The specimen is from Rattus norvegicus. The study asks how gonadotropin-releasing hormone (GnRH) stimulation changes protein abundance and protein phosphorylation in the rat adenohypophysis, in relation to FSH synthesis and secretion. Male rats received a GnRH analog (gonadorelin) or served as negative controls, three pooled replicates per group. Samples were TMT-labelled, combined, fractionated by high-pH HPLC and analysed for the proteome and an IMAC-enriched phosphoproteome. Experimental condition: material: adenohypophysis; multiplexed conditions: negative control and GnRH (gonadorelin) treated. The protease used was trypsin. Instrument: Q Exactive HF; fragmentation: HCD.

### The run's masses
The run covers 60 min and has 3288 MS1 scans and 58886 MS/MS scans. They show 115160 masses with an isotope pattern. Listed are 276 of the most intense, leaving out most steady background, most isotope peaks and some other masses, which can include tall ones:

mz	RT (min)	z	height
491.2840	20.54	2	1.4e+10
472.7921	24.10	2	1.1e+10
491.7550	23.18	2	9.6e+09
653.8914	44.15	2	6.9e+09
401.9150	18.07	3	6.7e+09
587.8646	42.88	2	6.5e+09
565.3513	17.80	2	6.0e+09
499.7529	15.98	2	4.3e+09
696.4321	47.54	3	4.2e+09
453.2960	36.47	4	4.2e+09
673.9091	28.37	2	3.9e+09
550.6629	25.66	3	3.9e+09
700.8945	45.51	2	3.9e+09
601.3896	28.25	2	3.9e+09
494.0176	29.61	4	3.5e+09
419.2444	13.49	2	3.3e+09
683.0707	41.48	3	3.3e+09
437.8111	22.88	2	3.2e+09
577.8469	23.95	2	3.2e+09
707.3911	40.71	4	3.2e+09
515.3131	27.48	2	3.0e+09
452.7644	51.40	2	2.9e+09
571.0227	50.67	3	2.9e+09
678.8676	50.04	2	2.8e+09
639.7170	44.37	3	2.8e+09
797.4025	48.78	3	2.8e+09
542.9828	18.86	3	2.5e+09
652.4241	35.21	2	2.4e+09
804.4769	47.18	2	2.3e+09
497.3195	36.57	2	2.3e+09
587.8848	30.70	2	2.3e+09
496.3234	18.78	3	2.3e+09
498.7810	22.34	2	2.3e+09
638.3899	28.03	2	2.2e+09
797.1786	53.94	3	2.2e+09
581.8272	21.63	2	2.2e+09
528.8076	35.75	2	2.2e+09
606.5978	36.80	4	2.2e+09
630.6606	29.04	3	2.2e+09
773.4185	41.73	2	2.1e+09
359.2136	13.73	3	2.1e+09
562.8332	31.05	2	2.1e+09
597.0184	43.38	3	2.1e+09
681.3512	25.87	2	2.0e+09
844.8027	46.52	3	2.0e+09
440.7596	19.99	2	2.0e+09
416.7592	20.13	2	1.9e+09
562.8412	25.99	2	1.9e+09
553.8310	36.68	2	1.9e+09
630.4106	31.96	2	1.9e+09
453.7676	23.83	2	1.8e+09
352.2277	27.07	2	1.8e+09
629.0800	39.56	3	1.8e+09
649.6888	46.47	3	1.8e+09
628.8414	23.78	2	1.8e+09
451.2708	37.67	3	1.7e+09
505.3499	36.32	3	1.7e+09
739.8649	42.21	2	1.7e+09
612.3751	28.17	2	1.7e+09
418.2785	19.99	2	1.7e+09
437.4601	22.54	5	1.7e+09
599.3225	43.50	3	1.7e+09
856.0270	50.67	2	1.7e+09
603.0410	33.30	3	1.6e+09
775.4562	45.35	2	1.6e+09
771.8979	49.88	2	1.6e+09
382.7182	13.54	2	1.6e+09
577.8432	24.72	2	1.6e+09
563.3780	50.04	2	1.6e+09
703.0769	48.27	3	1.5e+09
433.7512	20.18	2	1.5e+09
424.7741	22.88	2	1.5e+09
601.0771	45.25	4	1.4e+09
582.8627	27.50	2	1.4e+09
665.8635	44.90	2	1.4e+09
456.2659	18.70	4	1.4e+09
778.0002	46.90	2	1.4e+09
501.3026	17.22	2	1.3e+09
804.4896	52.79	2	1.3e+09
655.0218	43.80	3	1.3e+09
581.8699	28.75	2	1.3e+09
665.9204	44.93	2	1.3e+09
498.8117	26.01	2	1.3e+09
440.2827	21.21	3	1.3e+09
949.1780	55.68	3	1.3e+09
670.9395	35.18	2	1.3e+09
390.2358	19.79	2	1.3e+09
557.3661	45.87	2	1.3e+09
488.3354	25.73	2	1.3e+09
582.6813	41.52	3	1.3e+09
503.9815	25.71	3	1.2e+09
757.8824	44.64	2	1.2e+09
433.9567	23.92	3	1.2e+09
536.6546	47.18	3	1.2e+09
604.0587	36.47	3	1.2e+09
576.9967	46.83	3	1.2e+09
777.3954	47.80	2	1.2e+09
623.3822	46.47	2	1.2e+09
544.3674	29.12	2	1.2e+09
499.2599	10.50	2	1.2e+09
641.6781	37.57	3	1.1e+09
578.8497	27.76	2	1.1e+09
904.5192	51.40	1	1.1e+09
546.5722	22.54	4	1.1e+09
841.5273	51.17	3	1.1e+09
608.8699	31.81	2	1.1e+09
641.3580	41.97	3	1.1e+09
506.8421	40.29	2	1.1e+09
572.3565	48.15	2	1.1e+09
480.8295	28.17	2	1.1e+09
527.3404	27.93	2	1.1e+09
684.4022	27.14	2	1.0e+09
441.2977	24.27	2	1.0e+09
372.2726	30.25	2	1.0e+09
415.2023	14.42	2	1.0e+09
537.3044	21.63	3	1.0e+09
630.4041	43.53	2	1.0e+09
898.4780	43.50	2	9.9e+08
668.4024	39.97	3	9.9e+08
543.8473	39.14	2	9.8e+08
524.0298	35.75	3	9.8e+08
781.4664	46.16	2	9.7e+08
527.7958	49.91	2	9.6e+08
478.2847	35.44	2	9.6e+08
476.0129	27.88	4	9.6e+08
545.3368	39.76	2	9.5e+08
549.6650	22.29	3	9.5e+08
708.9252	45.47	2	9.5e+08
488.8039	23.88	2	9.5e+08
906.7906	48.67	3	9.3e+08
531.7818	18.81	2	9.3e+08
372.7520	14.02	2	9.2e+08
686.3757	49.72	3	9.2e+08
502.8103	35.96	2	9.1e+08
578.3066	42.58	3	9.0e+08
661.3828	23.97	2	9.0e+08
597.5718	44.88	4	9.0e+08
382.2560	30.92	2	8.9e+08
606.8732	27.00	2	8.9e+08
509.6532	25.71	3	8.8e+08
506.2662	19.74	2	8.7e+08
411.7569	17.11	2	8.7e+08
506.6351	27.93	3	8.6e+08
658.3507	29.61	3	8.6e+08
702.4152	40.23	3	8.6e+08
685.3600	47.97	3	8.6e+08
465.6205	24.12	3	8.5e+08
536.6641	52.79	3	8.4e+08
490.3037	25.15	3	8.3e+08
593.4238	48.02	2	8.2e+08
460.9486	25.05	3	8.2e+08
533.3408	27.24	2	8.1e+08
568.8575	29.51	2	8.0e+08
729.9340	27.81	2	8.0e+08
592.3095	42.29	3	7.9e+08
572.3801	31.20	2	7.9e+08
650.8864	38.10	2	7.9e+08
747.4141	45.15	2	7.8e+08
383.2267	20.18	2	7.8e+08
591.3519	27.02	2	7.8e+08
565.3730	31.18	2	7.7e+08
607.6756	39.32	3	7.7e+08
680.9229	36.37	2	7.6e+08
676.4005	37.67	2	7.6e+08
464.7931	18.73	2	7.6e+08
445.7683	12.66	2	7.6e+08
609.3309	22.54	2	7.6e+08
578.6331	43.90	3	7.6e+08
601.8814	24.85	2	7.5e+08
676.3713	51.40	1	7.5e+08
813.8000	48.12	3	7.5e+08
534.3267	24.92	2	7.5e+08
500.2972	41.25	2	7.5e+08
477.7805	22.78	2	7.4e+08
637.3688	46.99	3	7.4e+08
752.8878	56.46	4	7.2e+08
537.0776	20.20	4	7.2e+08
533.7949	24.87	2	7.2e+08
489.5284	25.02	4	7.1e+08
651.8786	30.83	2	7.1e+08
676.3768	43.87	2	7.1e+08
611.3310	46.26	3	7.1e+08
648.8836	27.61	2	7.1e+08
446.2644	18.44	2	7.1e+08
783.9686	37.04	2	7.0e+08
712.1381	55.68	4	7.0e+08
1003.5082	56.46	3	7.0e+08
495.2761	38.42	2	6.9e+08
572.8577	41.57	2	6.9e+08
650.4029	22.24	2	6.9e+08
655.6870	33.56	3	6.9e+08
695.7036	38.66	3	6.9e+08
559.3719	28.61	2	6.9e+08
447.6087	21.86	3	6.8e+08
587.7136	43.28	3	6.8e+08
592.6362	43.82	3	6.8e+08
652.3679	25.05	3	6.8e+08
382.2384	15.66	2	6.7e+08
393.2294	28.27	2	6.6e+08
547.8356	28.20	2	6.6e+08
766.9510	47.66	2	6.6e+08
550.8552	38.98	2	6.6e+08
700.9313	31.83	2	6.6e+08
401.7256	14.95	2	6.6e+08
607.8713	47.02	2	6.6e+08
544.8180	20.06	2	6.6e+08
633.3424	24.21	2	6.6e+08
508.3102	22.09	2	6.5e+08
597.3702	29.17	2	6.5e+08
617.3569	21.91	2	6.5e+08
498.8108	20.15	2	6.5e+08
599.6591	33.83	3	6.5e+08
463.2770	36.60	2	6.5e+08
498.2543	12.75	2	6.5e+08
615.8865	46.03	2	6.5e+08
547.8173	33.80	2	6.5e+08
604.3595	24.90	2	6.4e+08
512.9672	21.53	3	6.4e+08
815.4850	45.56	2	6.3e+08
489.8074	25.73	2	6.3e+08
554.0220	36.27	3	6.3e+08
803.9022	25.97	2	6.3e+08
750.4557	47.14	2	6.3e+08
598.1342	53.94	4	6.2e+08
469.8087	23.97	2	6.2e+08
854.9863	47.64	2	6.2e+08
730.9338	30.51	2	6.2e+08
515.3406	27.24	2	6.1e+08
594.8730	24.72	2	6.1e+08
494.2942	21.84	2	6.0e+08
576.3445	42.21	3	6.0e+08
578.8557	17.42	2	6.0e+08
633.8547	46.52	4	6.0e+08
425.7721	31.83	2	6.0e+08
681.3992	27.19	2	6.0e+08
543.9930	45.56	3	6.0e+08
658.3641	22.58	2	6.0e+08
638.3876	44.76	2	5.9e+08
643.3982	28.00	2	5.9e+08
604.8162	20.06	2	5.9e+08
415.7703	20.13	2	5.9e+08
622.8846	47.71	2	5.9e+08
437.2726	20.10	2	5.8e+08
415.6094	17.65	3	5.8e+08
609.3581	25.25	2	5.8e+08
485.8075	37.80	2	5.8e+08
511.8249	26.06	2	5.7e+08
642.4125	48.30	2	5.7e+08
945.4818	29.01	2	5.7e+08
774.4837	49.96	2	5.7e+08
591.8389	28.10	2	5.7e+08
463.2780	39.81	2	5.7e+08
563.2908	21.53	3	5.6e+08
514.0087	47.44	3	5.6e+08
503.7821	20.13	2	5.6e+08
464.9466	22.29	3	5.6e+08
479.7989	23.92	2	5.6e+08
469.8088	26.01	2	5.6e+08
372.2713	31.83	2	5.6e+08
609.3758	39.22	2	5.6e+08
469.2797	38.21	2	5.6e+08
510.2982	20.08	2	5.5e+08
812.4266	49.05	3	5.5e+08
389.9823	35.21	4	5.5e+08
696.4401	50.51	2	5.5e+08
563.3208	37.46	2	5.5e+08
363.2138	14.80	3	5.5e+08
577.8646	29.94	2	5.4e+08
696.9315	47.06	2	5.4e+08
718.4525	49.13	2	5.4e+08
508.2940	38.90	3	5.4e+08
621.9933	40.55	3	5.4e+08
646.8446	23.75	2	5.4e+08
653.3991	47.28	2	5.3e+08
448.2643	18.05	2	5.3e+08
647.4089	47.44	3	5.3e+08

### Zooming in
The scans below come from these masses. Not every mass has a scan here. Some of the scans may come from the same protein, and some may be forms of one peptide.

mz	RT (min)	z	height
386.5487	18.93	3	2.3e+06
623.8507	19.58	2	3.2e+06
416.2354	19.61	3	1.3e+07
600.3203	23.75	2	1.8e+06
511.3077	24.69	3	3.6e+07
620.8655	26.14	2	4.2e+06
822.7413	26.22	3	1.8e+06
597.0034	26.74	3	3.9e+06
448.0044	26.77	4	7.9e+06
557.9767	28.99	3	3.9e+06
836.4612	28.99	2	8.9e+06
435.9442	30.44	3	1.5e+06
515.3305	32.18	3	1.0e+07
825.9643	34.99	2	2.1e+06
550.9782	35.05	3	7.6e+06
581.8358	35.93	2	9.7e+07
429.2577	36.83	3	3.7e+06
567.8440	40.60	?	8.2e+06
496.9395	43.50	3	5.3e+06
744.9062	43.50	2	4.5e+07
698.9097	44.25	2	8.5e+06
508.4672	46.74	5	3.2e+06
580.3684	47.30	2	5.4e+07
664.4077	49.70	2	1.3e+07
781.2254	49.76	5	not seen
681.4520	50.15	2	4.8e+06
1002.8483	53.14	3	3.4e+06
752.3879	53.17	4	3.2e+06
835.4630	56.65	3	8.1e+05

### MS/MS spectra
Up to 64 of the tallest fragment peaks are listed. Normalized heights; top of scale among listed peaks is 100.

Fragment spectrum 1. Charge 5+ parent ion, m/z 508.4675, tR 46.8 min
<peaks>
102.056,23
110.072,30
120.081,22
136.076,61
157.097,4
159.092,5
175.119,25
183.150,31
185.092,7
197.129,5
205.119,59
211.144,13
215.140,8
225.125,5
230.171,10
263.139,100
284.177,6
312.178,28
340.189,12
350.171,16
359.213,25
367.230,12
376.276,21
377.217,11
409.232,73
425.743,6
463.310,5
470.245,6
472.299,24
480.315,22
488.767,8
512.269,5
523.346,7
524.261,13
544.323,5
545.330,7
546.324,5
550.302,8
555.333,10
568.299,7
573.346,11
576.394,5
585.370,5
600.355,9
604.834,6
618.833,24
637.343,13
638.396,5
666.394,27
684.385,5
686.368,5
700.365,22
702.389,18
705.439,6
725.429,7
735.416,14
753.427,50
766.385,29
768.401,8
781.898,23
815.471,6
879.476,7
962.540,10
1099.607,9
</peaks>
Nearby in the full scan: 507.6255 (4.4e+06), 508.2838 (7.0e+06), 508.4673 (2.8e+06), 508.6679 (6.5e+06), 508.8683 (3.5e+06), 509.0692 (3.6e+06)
Peak annotations:
175.119,y(1)
312.178,y(2)
409.232,y(3)
205.119,y(3)²⁺
524.261,y(4)
637.343,y(5)
766.385,y(6)
879.476,y(7)
488.767,y(8)²⁺
359.213,b(1)
472.299,b(2)
573.346,b(3)
702.389,b(4)
815.471,b(5)
962.540,b(6)
1099.607,b(7)
550.302,b(7)²⁺
618.833,b(8)²⁺
700.365,b(9)²⁺
781.898,b(10)²⁺
555.333,b(3)-H2O
183.150,internal PI-CO
197.129,internal LT-H2O
211.144,internal PI
215.140,internal LT
340.189,internal PIE
568.299,internal PIEID
102.056,Imm-E
110.072,Imm-H
120.081,Imm-F
136.076,Imm-Y
230.171,cleaved tag
Rank 1: (+229.16)-ELTELFHHYYPIEIDPHR
Confidence: almost certain
Runners-up: none in contention

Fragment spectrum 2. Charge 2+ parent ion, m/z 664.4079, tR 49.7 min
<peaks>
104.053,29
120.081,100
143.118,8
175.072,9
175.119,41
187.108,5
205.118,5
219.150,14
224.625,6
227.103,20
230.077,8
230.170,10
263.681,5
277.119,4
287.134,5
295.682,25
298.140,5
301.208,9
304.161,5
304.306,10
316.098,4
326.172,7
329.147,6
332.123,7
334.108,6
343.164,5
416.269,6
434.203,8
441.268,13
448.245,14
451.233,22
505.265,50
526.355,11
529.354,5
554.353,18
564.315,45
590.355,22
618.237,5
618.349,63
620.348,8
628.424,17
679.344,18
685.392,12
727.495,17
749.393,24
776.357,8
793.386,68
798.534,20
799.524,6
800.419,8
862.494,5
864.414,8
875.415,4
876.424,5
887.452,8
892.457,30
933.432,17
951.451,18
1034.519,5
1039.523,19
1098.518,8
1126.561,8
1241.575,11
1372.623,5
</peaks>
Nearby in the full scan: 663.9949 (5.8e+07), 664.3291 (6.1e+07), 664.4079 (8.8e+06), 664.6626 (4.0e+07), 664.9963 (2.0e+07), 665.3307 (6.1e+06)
Peak annotations:
205.118,y(2)
416.269,b(2)
529.354,b(3)
628.424,b(4)
727.495,b(5)
798.534,b(6)
187.108,y(2)-H2O
230.170,cleaved tag
Rank 1: (+229.16)-SVLVVAPEVSV
Confidence: highly likely
Runners-up: none in contention

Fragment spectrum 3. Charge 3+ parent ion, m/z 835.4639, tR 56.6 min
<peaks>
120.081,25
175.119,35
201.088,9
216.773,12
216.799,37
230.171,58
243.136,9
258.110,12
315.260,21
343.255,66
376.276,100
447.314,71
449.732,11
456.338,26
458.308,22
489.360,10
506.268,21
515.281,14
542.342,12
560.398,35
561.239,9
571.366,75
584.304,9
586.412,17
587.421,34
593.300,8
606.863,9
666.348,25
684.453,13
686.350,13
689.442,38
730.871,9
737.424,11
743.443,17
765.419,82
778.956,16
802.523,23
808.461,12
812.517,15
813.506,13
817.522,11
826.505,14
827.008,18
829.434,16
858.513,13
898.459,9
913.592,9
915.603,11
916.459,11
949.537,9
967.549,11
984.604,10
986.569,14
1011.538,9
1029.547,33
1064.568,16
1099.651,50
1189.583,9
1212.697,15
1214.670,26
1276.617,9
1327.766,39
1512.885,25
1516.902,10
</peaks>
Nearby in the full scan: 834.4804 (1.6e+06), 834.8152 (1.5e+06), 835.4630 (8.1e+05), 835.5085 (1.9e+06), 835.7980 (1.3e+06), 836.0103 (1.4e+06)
Peak annotations:
376.276,y(1)
447.314,y(2)
560.398,y(3)
689.442,y(4)
802.523,y(5)
915.603,y(6)
458.308,y(6)²⁺
829.434,b(5)
916.459,b(6)
1029.547,b(7)
1189.583,b(8)
1276.617,b(9)
1064.568,y(17)-H2O²⁺
898.459,b(6)-H2O
1011.538,b(7)-H2O
230.171,cleaved tag
Rank 1: (+229.16)-EVENQSIC(+57.02)SLAELLELAK(+229.16)
Confidence: almost certain
Runners-up: none in contention

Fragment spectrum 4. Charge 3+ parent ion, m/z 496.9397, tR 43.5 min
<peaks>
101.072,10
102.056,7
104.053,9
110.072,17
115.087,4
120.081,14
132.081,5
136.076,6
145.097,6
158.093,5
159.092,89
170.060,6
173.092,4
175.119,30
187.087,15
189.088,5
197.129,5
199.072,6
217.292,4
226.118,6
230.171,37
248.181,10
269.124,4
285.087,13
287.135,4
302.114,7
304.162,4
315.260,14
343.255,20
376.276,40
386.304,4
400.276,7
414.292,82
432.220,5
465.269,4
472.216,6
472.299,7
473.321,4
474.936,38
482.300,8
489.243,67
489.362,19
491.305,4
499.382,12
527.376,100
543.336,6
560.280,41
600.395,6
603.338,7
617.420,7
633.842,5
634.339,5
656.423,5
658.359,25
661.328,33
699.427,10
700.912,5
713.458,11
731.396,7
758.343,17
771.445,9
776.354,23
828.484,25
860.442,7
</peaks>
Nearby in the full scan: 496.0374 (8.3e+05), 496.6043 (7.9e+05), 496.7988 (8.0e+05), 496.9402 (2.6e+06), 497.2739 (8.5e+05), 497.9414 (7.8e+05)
Peak annotations:
175.119,y(1)
304.162,y(2)
432.220,y(3)
489.243,y(4)
560.280,y(5)
661.328,y(6)
776.354,y(7)
343.255,b(1)
414.292,b(2)
527.376,b(3)
713.458,b(4)
828.484,b(5)
158.093,y(1)-NH3
287.135,y(2)-NH3
472.216,y(4)-NH3
758.343,y(7)-H2O
315.260,a(1)
499.382,a(3)
145.097,internal TA-CO
173.092,internal TA
302.114,internal WD
101.072,Imm-Q
102.056,Imm-E
159.092,Imm-W
230.171,cleaved tag
Rank 1: (+229.16)-LAIWDTAGQER
Confidence: almost certain
Runners-up: none in contention

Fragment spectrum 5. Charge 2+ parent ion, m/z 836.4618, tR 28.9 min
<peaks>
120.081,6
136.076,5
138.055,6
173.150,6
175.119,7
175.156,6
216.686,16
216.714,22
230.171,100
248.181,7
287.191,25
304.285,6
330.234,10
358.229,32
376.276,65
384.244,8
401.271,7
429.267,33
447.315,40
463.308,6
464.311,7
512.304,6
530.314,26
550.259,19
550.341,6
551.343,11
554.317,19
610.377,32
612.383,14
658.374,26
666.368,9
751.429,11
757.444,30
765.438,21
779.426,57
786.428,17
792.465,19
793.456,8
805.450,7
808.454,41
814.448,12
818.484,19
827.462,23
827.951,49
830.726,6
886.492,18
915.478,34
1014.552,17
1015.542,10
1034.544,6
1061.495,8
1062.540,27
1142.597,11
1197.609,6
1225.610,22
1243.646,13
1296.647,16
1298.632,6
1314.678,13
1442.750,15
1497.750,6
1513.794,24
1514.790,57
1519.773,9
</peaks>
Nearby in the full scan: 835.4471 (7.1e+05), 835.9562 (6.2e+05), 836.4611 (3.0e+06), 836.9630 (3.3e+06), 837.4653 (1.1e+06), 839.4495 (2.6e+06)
Peak annotations:
376.276,y(1)
447.315,y(2)
610.377,y(3)
757.444,y(4)
886.492,y(5)
1014.552,y(6)
1142.597,y(7)
1243.646,y(8)
1314.678,y(9)
287.191,b(1)
358.229,b(2)
429.267,b(3)
530.314,b(4)
658.374,b(5)
786.428,b(6)
915.478,b(7)
1062.540,b(8)
1225.610,b(9)
1296.647,b(10)
512.304,b(4)-H2O
330.234,a(2)
401.271,a(3)
1034.544,a(8)
1197.609,a(9)
827.462,p-H2O²⁺
827.951,p-NH3²⁺
120.081,Imm-F
136.076,Imm-Y
230.171,cleaved tag
Rank 1: (+229.16)-GAATQQEFYAK(+229.16)
Confidence: almost certain
Runners-up: none in contention

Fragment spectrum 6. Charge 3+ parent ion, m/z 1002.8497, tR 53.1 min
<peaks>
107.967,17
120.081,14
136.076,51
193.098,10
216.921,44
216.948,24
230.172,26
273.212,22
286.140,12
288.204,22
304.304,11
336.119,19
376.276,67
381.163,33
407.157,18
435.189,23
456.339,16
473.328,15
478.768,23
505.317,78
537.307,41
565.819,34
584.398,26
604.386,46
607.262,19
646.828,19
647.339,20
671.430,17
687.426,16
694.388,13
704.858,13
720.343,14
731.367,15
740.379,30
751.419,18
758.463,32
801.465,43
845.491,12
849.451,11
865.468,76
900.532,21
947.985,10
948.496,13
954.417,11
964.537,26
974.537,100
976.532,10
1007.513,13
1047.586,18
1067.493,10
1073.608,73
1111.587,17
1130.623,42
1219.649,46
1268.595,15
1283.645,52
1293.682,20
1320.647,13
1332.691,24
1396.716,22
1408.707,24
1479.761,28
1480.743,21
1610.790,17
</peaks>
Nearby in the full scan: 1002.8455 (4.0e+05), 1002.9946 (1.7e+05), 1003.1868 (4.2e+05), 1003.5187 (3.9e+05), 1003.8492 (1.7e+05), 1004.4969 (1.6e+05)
Peak annotations:
376.276,y(1)
505.317,y(2)
604.386,y(3)
751.419,y(4)
865.468,y(5)
964.537,y(6)
1111.587,y(7)
1283.645,y(9)
1396.716,y(10)
456.339,b(2)
584.398,b(3)
671.430,b(4)
758.463,b(5)
845.491,b(6)
974.537,b(7)
1073.608,b(8)
1130.623,b(9)
1293.682,b(10)
1408.707,b(11)
1479.761,b(12)
1610.790,b(13)
687.426,y(4)-CH4SO
801.465,y(5)-CH4SO
900.532,y(6)-CH4SO
1219.649,y(9)-CH4SO
286.140,internal EVG
336.119,internal GYD
407.157,internal GYDA
435.189,internal VGYD
120.081,Imm-F
136.076,Imm-Y
230.172,cleaved tag
Rank 1: (+229.16)-ILQSSSEVGYDAMLGDFVNM(+15.99)VEK(+229.16)
Confidence: almost certain
Runners-up: none in contention

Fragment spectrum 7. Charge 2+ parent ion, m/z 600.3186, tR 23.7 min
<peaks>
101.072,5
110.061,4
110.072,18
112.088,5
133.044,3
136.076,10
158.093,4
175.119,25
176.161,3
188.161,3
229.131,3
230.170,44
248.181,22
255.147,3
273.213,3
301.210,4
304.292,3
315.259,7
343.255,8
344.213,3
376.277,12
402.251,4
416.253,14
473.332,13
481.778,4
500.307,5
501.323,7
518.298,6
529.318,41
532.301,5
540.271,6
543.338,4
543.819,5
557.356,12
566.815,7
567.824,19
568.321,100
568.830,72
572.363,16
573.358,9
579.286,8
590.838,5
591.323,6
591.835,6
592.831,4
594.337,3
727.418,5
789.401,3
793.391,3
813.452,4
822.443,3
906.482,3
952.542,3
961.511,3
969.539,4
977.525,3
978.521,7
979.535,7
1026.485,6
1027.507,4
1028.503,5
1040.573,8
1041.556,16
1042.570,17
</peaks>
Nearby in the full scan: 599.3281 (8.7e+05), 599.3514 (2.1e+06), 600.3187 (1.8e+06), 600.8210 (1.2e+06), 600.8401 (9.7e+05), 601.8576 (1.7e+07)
Peak annotations: none
Rank 1: unassigned

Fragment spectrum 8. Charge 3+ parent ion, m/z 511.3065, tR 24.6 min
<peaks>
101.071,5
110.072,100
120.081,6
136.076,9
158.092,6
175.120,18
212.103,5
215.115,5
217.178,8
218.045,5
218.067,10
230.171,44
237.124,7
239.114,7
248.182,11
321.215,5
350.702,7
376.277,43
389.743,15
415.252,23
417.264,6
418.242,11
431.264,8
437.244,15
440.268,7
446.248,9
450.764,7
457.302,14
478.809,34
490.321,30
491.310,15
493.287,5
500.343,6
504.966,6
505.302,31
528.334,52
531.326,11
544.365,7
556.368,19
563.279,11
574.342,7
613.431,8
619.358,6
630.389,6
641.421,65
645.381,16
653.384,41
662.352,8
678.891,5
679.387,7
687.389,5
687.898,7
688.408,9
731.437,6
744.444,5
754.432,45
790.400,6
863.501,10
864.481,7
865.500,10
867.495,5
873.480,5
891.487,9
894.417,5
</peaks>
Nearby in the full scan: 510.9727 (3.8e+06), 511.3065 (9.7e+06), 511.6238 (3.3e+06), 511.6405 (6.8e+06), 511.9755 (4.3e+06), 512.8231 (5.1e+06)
Peak annotations:
376.277,y(1)
490.321,y(2)
653.384,y(3)
754.432,y(4)
891.487,y(5)
446.248,y(5)²⁺
415.252,b(2)
528.334,b(3)
641.421,b(4)
389.743,b(5)²⁺
440.268,b(6)²⁺
873.480,y(5)-H2O
437.244,y(5)-H2O²⁺
431.264,b(6)-H2O²⁺
500.343,a(3)
505.302,p-H2O³⁺
239.114,internal HT
101.071,Imm-Q
110.072,Imm-H
136.076,Imm-Y
230.171,cleaved tag
Rank 1: (+229.16)-GQLIHTYNK(+229.16)
Confidence: almost certain
Runners-up: none in contention
Probable second peptide in the scan: (+229.16)-VGSTAVQVTSAER (3+, m/z 511.95): y(1) 175.120, y(5) 563.279, b(4) 574.342, b(5) 645.381, y(6) 662.352, b(6) 744.444

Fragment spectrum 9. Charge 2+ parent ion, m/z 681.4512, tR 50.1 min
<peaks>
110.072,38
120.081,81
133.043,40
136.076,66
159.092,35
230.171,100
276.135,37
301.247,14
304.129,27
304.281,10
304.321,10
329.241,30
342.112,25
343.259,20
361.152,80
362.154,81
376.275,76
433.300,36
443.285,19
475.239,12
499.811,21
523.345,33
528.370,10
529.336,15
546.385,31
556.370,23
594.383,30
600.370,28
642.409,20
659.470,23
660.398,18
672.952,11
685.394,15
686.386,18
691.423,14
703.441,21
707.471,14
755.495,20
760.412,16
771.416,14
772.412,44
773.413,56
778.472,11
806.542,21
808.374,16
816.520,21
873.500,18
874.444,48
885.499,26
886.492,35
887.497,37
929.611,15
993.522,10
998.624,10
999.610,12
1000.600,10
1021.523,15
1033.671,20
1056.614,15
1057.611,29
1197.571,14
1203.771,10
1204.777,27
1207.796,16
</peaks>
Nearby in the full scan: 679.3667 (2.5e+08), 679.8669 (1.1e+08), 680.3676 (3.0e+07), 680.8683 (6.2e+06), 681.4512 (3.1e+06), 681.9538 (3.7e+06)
Peak annotations:
376.275,y(1)
433.300,y(2)
546.385,y(3)
659.470,y(4)
806.542,y(5)
1033.671,y(7)
329.241,b(1)
443.285,b(2)
556.370,b(3)
703.441,b(4)
816.520,b(5)
929.611,b(6)
301.247,a(1)
528.370,a(3)
120.081,Imm-F
230.171,cleaved tag
Rank 1: (+229.16)-VNLFILGK(+229.16)
Confidence: almost certain
Runners-up: none in contention

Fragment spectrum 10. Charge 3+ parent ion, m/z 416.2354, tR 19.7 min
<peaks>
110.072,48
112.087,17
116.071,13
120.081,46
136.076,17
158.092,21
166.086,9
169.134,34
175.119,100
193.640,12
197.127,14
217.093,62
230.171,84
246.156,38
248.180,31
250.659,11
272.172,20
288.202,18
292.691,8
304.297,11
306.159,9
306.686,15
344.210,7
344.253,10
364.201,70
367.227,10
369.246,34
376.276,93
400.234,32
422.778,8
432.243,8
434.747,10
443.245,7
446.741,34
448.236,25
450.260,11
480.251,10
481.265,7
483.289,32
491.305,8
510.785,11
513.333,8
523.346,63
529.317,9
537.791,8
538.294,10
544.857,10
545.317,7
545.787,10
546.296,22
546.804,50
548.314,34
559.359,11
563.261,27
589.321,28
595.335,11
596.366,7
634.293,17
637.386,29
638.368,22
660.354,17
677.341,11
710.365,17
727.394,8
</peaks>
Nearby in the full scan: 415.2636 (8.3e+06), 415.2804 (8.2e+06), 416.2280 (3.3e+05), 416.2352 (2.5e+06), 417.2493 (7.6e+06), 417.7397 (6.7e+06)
Peak annotations:
175.119,y(1)
288.202,y(2)
448.236,y(3)
563.261,y(4)
634.293,y(5)
193.640,b(1)²⁺
250.659,b(2)²⁺
400.234,b(5)²⁺
480.251,b(6)²⁺
158.092,y(1)-NH3
483.289,b(2)-NH3
596.366,b(3)-NH3
112.087,Imm-R-NH3
230.171,cleaved tag
Rank 1: (+229.16)-RNLADC(+57.02)LR
Confidence: almost certain
Runners-up: none in contention

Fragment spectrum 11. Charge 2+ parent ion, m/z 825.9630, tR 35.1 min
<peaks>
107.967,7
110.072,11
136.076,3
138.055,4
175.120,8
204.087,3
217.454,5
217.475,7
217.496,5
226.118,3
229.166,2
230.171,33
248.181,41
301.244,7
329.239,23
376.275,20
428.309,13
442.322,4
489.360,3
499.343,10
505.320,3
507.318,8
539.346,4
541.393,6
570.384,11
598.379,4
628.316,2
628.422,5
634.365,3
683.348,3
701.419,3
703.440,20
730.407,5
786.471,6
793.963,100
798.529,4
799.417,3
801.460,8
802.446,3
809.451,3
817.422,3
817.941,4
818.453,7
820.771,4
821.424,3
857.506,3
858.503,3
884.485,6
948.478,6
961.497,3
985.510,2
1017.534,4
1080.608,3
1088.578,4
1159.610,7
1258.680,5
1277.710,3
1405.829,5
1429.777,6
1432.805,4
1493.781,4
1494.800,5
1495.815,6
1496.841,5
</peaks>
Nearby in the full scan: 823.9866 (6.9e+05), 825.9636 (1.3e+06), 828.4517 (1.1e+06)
Peak annotations:
376.275,y(1)
507.318,y(2)
703.440,y(4)
329.239,b(1)
428.309,b(2)
499.343,b(3)
570.384,b(4)
730.407,b(5)
801.460,b(6)
948.478,b(7)
786.471,y(5)-CH4SO
1088.578,y(8)-CH4SO
1258.680,y(10)-CH4SO
884.485,b(7)-CH4SO
1080.608,b(9)-CH4SO
301.244,a(1)
793.963,p-CH4SO²⁺
230.171,cleaved tag
Rank 1: (+229.16)-VVAAC(+57.02)AM(+15.99)PVMK(+229.16)
Confidence: almost certain
Runners-up: none in contention

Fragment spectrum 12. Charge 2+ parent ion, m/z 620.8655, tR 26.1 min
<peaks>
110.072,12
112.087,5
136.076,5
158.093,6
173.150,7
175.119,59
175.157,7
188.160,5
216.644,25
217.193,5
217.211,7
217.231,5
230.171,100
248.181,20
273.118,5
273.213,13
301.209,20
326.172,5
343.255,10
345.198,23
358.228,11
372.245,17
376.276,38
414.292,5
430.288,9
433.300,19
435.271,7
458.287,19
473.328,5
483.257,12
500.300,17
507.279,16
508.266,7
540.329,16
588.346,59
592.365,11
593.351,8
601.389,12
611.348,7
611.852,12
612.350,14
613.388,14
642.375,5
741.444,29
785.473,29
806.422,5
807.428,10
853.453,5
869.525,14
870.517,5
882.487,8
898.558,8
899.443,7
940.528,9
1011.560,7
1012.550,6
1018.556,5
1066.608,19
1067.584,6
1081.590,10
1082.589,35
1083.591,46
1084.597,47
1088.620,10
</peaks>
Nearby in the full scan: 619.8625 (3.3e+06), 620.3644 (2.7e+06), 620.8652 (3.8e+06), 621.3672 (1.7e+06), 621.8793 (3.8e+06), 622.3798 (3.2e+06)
Peak annotations:
175.119,y(1)
940.528,y(8)
301.209,b(1)
372.245,b(2)
500.300,b(3)
613.388,b(4)
741.444,b(5)
1066.608,b(8)
158.093,y(1)-NH3
273.118,y(2)-NH3
483.257,y(4)-NH3
273.213,a(1)
611.852,p-H2O²⁺
612.350,p-NH3²⁺
326.172,internal PLD
112.087,Imm-R-NH3
230.171,cleaved tag
Rank 1: (+229.16)-AAQLQPLDR
Confidence: more likely than not
Runners-up: none in contention

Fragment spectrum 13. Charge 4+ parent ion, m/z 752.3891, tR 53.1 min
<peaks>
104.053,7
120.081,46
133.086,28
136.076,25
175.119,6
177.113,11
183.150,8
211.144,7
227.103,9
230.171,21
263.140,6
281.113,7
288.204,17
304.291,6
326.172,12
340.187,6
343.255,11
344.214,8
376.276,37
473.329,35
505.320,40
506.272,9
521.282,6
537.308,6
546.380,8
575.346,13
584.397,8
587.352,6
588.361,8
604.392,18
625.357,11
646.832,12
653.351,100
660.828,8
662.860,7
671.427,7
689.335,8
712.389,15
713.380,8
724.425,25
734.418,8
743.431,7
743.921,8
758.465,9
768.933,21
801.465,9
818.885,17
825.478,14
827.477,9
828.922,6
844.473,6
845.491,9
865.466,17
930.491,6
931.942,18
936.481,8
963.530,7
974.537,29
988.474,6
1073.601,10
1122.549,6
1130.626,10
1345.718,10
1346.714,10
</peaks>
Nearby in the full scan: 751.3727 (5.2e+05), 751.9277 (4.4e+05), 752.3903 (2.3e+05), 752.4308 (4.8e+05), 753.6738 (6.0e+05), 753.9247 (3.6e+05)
Same neutral mass as scan 6, at another charge and at about the same time. The peaks in common include scan 6's b(6), b(7), b(8), b(9), y(1), y(2), y(3) and y(5).
Peak annotations:
376.276,y(1)
505.320,y(2)
604.392,y(3)
865.466,y(5)
343.255,b(1)
584.397,b(3)
671.427,b(4)
758.465,b(5)
845.491,b(6)
974.537,b(7)
1073.601,b(8)
1130.626,b(9)
587.352,y(3)-NH3
801.465,y(5)-CH4SO
827.477,b(6)-H2O
104.053,Imm-M
120.081,Imm-F
136.076,Imm-Y
230.171,cleaved tag
Rank 1: (+229.16)-ILQSSSEVGYDAMLGDFVNM(+15.99)VEK(+229.16)
Confidence: almost certain
Runners-up: none in contention

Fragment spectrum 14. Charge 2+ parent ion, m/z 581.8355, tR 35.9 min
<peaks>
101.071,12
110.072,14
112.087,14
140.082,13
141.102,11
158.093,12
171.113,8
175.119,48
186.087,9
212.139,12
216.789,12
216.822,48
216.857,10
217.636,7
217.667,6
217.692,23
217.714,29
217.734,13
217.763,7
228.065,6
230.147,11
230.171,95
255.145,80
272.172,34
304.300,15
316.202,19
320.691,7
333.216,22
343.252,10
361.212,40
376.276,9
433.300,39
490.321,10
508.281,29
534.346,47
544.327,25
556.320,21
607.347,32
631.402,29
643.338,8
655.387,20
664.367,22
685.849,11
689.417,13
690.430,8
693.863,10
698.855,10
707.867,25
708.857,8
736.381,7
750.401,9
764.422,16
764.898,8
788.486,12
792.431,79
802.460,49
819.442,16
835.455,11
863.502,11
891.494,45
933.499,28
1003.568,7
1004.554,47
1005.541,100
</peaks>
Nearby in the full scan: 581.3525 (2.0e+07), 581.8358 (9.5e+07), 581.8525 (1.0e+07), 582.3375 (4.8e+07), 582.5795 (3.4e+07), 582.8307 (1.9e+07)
Peak annotations:
175.119,y(1)
272.172,y(2)
556.320,y(5)
655.387,y(6)
802.460,y(7)
361.212,b(1)
508.281,b(2)
607.347,b(3)
664.367,b(4)
792.431,b(5)
891.494,b(6)
158.093,y(1)-NH3
255.145,y(2)-NH3
333.216,a(1)
863.502,a(6)
101.071,Imm-Q
112.087,Imm-R-NH3
230.171,cleaved tag
Rank 1: (+229.16)-MFVGQVPR
Confidence: almost certain
Runners-up: none in contention

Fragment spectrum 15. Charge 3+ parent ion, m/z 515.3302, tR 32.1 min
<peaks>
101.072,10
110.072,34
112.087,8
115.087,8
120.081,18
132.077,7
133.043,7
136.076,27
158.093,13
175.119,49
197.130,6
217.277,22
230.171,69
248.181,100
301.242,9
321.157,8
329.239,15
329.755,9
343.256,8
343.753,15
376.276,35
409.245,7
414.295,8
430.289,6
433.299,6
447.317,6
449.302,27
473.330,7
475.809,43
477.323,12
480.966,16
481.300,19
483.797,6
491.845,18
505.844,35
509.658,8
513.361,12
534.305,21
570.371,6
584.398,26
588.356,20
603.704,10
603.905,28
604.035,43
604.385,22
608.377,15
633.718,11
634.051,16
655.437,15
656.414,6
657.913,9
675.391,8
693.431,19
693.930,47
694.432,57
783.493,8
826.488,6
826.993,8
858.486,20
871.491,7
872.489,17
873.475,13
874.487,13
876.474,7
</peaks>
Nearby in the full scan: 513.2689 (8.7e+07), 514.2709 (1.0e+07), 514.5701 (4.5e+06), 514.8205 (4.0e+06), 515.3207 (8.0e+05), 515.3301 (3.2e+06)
Peak annotations:
175.119,y(1)
534.305,y(4)
858.486,y(7)
608.377,y(8)²⁺
329.239,b(1)
343.753,b(2)²⁺
449.302,b(4)²⁺
505.844,b(5)²⁺
603.905,b(7)²⁺
158.093,y(1)-NH3
321.157,y(2)-NH3
301.242,a(1)
509.658,p-NH3³⁺
112.087,Imm-R-NH3
136.076,Imm-Y
230.171,cleaved tag
Rank 1: (+229.16)-VK(+229.16)PNIPVYR
Confidence: almost certain
Runners-up: none in contention

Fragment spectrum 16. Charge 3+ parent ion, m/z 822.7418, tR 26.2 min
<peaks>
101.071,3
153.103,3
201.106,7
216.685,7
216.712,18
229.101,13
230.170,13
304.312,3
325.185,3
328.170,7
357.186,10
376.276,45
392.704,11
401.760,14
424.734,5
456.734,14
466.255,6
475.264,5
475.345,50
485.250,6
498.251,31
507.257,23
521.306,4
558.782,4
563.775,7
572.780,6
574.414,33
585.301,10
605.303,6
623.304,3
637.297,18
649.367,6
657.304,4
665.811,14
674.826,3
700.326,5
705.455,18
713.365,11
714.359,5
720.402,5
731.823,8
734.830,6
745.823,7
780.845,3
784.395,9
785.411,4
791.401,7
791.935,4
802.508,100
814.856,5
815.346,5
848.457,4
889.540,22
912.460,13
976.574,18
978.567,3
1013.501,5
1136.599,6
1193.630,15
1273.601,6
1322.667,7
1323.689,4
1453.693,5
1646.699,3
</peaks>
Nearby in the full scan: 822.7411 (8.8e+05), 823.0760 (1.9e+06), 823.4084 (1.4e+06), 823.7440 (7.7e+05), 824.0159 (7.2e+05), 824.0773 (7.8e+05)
Peak annotations:
376.276,y(1)
475.345,y(2)
574.414,y(3)
705.455,y(4)
802.508,y(5)
401.760,y(5)²⁺
889.540,y(6)
976.574,y(7)
1136.599,y(8)
1193.630,y(9)
1322.667,y(10)
1453.693,y(11)
585.301,b(3)
713.365,b(4)
357.186,b(4)²⁺
784.395,b(5)
392.704,b(5)²⁺
912.460,b(6)
456.734,b(6)²⁺
1013.501,b(7)
507.257,b(7)²⁺
572.780,b(8)²⁺
1273.601,b(9)
637.297,b(9)²⁺
665.811,b(10)²⁺
745.823,b(11)²⁺
521.306,b(3)-CH4SO
649.367,b(4)-CH4SO
720.402,b(5)-CH4SO
848.457,b(6)-CH4SO
498.251,b(7)-H2O²⁺
563.775,b(8)-H2O²⁺
657.304,b(10)-NH3²⁺
1646.699,b(13)-H2O
201.106,internal PM-CO
229.101,internal PM
328.170,internal PMV
101.071,Imm-Q
230.170,cleaved tag
Rank 1: (+229.16)-AM(+15.99)HQAQTMEGC(+57.02)SSPMVVK(+229.16)
Confidence: almost certain
Runners-up: none in contention

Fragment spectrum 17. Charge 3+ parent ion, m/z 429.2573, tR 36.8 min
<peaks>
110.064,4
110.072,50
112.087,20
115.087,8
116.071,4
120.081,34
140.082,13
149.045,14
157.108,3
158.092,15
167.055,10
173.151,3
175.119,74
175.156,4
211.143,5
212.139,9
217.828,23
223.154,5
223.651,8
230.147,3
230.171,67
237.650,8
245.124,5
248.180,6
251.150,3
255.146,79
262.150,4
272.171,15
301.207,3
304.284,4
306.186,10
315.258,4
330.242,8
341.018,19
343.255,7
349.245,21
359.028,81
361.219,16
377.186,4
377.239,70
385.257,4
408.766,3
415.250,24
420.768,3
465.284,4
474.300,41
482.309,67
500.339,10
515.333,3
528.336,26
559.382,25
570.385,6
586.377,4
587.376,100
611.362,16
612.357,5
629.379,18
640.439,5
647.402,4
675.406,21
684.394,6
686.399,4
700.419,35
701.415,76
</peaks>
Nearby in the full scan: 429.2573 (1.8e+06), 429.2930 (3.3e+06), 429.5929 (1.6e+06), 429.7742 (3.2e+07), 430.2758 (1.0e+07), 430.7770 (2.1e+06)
Peak annotations:
175.119,y(1)
262.150,y(2)
361.219,y(3)
474.300,y(4)
611.362,y(5)
306.186,y(5)²⁺
301.207,b(1)
415.250,b(2)
528.336,b(3)
675.406,b(4)
157.108,y(1)-H2O
158.092,y(1)-NH3
245.124,y(2)-NH3
500.339,a(3)
110.072,Imm-H
112.087,Imm-R-NH3
120.081,Imm-F
230.171,cleaved tag
Rank 1: (+229.16)-ANIFHIVSR
Confidence: almost certain
Runners-up: none in contention

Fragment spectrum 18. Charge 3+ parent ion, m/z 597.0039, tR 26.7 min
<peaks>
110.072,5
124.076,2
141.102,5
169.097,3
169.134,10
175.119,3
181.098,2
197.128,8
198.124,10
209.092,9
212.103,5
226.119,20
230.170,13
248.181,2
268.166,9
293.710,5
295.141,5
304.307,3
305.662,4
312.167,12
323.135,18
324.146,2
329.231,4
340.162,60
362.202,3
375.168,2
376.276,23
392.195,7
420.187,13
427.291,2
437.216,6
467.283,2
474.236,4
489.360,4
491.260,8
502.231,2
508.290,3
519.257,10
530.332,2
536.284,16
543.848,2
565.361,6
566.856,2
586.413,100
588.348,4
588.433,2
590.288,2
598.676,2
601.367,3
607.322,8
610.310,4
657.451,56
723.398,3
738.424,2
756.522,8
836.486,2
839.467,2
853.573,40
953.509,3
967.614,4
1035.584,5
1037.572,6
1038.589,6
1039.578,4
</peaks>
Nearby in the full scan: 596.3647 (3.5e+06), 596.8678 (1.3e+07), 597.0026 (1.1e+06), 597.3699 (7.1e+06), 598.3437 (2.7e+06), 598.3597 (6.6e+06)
Peak annotations:
175.119,y(1)
530.332,y(4)
601.367,y(5)
738.424,y(6)
839.467,y(7)
953.509,y(8)
610.310,b(3)
305.662,b(3)²⁺
723.398,b(4)
362.202,b(4)²⁺
836.486,b(5)
110.072,Imm-H
230.170,cleaved tag
Rank 1: (+229.16)-HNELINTHAELLR
Confidence: highly likely
Runners-up: none in contention

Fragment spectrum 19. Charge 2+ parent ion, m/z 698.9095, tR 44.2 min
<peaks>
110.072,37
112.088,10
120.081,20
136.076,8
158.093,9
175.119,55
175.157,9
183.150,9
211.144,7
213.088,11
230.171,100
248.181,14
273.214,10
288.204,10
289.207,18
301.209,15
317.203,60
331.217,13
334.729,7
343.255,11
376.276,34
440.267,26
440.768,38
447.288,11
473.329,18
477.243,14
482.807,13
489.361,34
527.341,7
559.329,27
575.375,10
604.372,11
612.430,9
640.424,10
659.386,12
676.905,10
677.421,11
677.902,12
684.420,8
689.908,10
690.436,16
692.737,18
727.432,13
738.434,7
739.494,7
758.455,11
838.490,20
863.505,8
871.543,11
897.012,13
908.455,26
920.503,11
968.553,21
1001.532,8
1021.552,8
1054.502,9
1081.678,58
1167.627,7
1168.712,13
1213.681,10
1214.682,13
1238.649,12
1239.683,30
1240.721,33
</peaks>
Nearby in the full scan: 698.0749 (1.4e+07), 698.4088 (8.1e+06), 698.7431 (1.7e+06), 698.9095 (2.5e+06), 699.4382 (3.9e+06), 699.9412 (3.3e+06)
Peak annotations:
376.276,y(1)
489.361,y(2)
838.490,y(5)
331.217,b(1)
559.329,b(3)
908.455,b(6)
1021.552,b(7)
689.908,p-H2O²⁺
120.081,Imm-F
230.171,cleaved tag
Rank 1: (+229.16)-TLDSFDLK(+229.16)
Confidence: almost certain
Runners-up: none in contention
Probable second peptide in the scan: (+229.16)-SPILVATAVAAR (2+, m/z 699.44): y(1) 175.119, b(3) 527.341, b(4) 640.424, y(7) 659.386, b(5) 739.494, y(8) 758.455, y(9) 871.543, b(9) 1081.678

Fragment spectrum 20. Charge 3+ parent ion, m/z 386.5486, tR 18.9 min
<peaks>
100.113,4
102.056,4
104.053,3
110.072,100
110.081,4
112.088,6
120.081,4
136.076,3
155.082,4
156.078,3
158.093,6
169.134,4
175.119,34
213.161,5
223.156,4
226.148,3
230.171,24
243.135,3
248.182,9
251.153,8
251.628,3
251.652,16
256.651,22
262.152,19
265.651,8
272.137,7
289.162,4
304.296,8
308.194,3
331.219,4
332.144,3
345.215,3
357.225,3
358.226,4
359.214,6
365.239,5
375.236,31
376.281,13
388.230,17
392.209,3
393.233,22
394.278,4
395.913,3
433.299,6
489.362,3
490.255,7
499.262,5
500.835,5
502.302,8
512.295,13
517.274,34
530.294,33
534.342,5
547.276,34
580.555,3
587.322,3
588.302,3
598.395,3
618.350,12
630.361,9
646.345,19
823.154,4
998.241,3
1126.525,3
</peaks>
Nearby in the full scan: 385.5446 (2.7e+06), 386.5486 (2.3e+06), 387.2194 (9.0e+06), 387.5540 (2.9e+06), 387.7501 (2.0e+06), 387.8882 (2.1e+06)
Peak annotations:
175.119,y(1)
262.152,y(2)
375.236,y(3)
512.295,y(4)
256.651,y(4)²⁺
359.214,b(1)
490.255,b(2)
547.276,b(3)
646.345,b(4)
392.209,b(5)²⁺
158.093,y(1)-NH3
357.225,y(3)-H2O
331.219,a(1)
618.350,a(4)
223.156,internal HI-CO
251.153,internal HI
102.056,Imm-E
104.053,Imm-M
110.072,Imm-H
112.088,Imm-R-NH3
230.171,cleaved tag
Rank 1: (+229.16)-EMGVHISR
Confidence: almost certain
Runners-up: none in contention

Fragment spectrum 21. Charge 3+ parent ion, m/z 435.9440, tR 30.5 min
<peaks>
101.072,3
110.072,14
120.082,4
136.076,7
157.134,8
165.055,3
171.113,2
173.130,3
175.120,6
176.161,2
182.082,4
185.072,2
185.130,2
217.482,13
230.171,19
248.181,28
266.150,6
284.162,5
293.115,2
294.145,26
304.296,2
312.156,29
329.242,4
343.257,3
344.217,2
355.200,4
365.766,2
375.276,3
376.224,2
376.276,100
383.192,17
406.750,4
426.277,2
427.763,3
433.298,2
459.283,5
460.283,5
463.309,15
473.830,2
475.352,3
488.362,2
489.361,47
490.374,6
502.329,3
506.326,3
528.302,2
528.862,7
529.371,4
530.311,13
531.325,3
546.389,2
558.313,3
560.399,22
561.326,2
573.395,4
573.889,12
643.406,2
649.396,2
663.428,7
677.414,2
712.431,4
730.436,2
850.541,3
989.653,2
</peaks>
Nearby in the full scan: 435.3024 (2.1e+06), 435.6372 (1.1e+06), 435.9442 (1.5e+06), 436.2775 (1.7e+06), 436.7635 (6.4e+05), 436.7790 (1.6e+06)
Peak annotations:
376.276,y(1)
463.309,y(2)
663.428,y(4)
459.283,b(2)
530.311,b(3)
643.406,b(4)
730.436,b(5)
712.431,b(5)-H2O
502.329,a(3)
101.072,Imm-Q
230.171,cleaved tag
Rank 1: (+229.16)-TQAISISK(+229.16)
Confidence: more likely than not
Runners-up: none in contention

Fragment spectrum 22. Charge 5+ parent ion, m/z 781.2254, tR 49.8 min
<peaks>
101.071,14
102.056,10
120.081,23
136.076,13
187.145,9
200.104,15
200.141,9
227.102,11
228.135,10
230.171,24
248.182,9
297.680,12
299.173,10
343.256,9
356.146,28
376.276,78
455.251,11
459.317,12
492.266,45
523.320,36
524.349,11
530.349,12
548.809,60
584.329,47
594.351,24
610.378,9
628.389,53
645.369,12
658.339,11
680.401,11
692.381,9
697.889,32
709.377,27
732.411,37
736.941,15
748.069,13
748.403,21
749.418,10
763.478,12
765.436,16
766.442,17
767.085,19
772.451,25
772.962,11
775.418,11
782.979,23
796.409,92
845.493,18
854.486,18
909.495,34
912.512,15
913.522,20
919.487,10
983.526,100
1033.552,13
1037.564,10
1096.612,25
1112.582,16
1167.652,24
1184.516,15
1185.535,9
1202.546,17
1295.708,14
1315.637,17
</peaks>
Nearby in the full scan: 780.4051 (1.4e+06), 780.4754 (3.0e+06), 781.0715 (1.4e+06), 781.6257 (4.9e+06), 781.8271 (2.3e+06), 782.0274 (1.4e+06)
Peak annotations:
376.276,y(1)
594.351,y(3)
297.680,y(3)²⁺
709.377,y(4)
796.409,y(5)
909.495,y(6)
455.251,y(6)²⁺
628.389,b(4)
854.486,b(6)
983.526,b(7)
1096.612,b(8)
1167.652,b(9)
1295.708,b(10)
459.317,y(2)-CH4SO
530.349,y(3)-CH4SO
732.411,y(5)-CH4SO
845.493,y(6)-CH4SO
610.378,b(4)-H2O
299.173,internal AQV
356.146,internal PEE
101.071,Imm-Q
102.056,Imm-E
230.171,cleaved tag
Rank 1: (+229.16)-PVTTPEEIAQVATISANGDK(+229.16)DIGNIISDAM(+15.99)K(+229.16)
Confidence: highly likely
Runners-up: none in contention

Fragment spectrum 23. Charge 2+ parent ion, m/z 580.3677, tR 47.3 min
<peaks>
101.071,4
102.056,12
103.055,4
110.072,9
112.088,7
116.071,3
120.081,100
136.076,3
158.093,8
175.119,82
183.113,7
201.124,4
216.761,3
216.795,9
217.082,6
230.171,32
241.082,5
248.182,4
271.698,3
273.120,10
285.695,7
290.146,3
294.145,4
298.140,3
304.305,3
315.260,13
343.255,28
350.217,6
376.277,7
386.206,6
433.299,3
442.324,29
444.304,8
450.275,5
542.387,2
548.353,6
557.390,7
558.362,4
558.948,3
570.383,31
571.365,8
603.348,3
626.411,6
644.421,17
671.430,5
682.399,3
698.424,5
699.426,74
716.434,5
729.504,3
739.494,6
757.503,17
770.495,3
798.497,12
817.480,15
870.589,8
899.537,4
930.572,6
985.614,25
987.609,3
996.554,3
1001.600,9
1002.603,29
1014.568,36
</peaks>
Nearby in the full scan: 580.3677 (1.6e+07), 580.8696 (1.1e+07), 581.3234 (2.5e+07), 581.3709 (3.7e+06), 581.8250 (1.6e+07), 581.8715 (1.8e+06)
Peak annotations:
175.119,y(1)
290.146,y(2)
603.348,y(5)
716.434,y(6)
817.480,y(7)
343.255,b(1)
444.304,b(2)
557.390,b(3)
644.421,b(4)
757.503,b(5)
870.589,b(6)
985.614,b(7)
158.093,y(1)-NH3
273.120,y(2)-NH3
386.206,y(3)-NH3
698.424,y(6)-H2O
626.411,b(4)-H2O
739.494,b(5)-H2O
315.260,a(1)
571.365,p-H2O²⁺
112.088,Imm-R-NH3
230.171,cleaved tag
Rank 1: (+229.16)-LTLSILDR
Confidence: almost certain
Runners-up: none in contention

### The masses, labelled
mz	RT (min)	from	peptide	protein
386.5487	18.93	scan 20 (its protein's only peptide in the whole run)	(+229.16)-EMGVHISR	Asap1 (rests on one peptide)
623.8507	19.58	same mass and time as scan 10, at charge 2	(+229.16)-RNLADC(+57.02)LR	Psmb2
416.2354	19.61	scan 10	(+229.16)-RNLADC(+57.02)LR	Psmb2
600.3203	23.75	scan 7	unknown	-
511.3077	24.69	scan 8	(+229.16)-GQLIHTYNK(+229.16)	Nt5c3b
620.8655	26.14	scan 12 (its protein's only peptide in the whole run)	(+229.16)-AAQLQPLDR (uncertain)	Med26, if the peptide is right (rests on one peptide)
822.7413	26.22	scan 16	(+229.16)-AM(+15.99)HQAQTMEGC(+57.02)SSPMVVK(+229.16)	Celf1
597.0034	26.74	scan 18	(+229.16)-HNELINTHAELLR	Hip1r
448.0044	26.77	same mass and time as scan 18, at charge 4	(+229.16)-HNELINTHAELLR	Hip1r
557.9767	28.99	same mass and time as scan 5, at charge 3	(+229.16)-GAATQQEFYAK(+229.16)	Hip1r
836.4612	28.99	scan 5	(+229.16)-GAATQQEFYAK(+229.16)	Hip1r
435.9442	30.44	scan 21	(+229.16)-TQAISISK(+229.16) (uncertain)	Hip1r, if the peptide is right
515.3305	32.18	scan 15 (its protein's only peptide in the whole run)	(+229.16)-VK(+229.16)PNIPVYR	Galns (rests on one peptide)
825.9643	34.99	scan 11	(+229.16)-VVAAC(+57.02)AM(+15.99)PVMK(+229.16)	Ndufs1
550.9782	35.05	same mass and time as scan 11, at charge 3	(+229.16)-VVAAC(+57.02)AM(+15.99)PVMK(+229.16)	Ndufs1
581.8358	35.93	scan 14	(+229.16)-MFVGQVPR	Celf1
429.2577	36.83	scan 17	(+229.16)-ANIFHIVSR	Chst9
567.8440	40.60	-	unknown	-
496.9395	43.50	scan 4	(+229.16)-LAIWDTAGQER	Rab21 (or a close relative)
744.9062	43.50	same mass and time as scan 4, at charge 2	(+229.16)-LAIWDTAGQER	Rab21 (or a close relative)
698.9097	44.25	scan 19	(+229.16)-TLDSFDLK(+229.16)	Chst9
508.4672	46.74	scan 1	(+229.16)-ELTELFHHYYPIEIDPHR	Nt5c3b
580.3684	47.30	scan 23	(+229.16)-LTLSILDR	Psmb2
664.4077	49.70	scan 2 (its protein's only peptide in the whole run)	(+229.16)-SVLVVAPEVSV	Epb42 (rests on one peptide)
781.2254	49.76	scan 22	(+229.16)-PVTTPEEIAQVATISANGDK(+229.16)DIGNIISDAM(+15.99)K(+229.16)	Hspd1
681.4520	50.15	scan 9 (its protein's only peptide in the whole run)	(+229.16)-VNLFILGK(+229.16)	Arhgap5 (rests on one peptide)
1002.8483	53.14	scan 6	(+229.16)-ILQSSSEVGYDAMLGDFVNM(+15.99)VEK(+229.16)	Hspd1
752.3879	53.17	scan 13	(+229.16)-ILQSSSEVGYDAMLGDFVNM(+15.99)VEK(+229.16)	Hspd1
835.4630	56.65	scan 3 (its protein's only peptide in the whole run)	(+229.16)-EVENQSIC(+57.02)SLAELLELAK(+229.16)	Gdpd5 (rests on one peptide)

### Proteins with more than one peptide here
- Scans 1 and 8: 2 peptides of 7-methylguanosine phosphate-specific 5'-nucleotidase (Nt5c3b, Q6AYP7). These scans cover residues 76-93 and 197-205 of its 300 residues.
- Scans 5 and 18: 2 peptides of Huntingtin-interacting protein 1-related protein (Hip1r, Q99PW9). These scans cover residues 467-479 and 865-875 of its 1079 residues. Scan 21 may belong here too.
- Scans 6, 13 and 22: 2 peptides of 60 kDa heat shock protein, mitochondrial (Hspd1, P63039). These scans cover residues 161-191 and 494-516 of its 573 residues.
- Scans 10 and 23: 2 peptides of Proteasome subunit beta type-2 (Psmb2, P40307). These scans cover residues 86-93 and 138-145 of its 201 residues.
- Scans 14 and 16: 2 peptides of CUGBP Elav-like family member 1 (Celf1, Q4QQT3). These scans cover residues 18-25 and 167-184 of its 487 residues.
- Scans 17 and 19: 2 peptides of Carbohydrate sulfotransferase (Chst9, F1M862). These scans cover residues 168-176 and 228-235 of its 414 residues.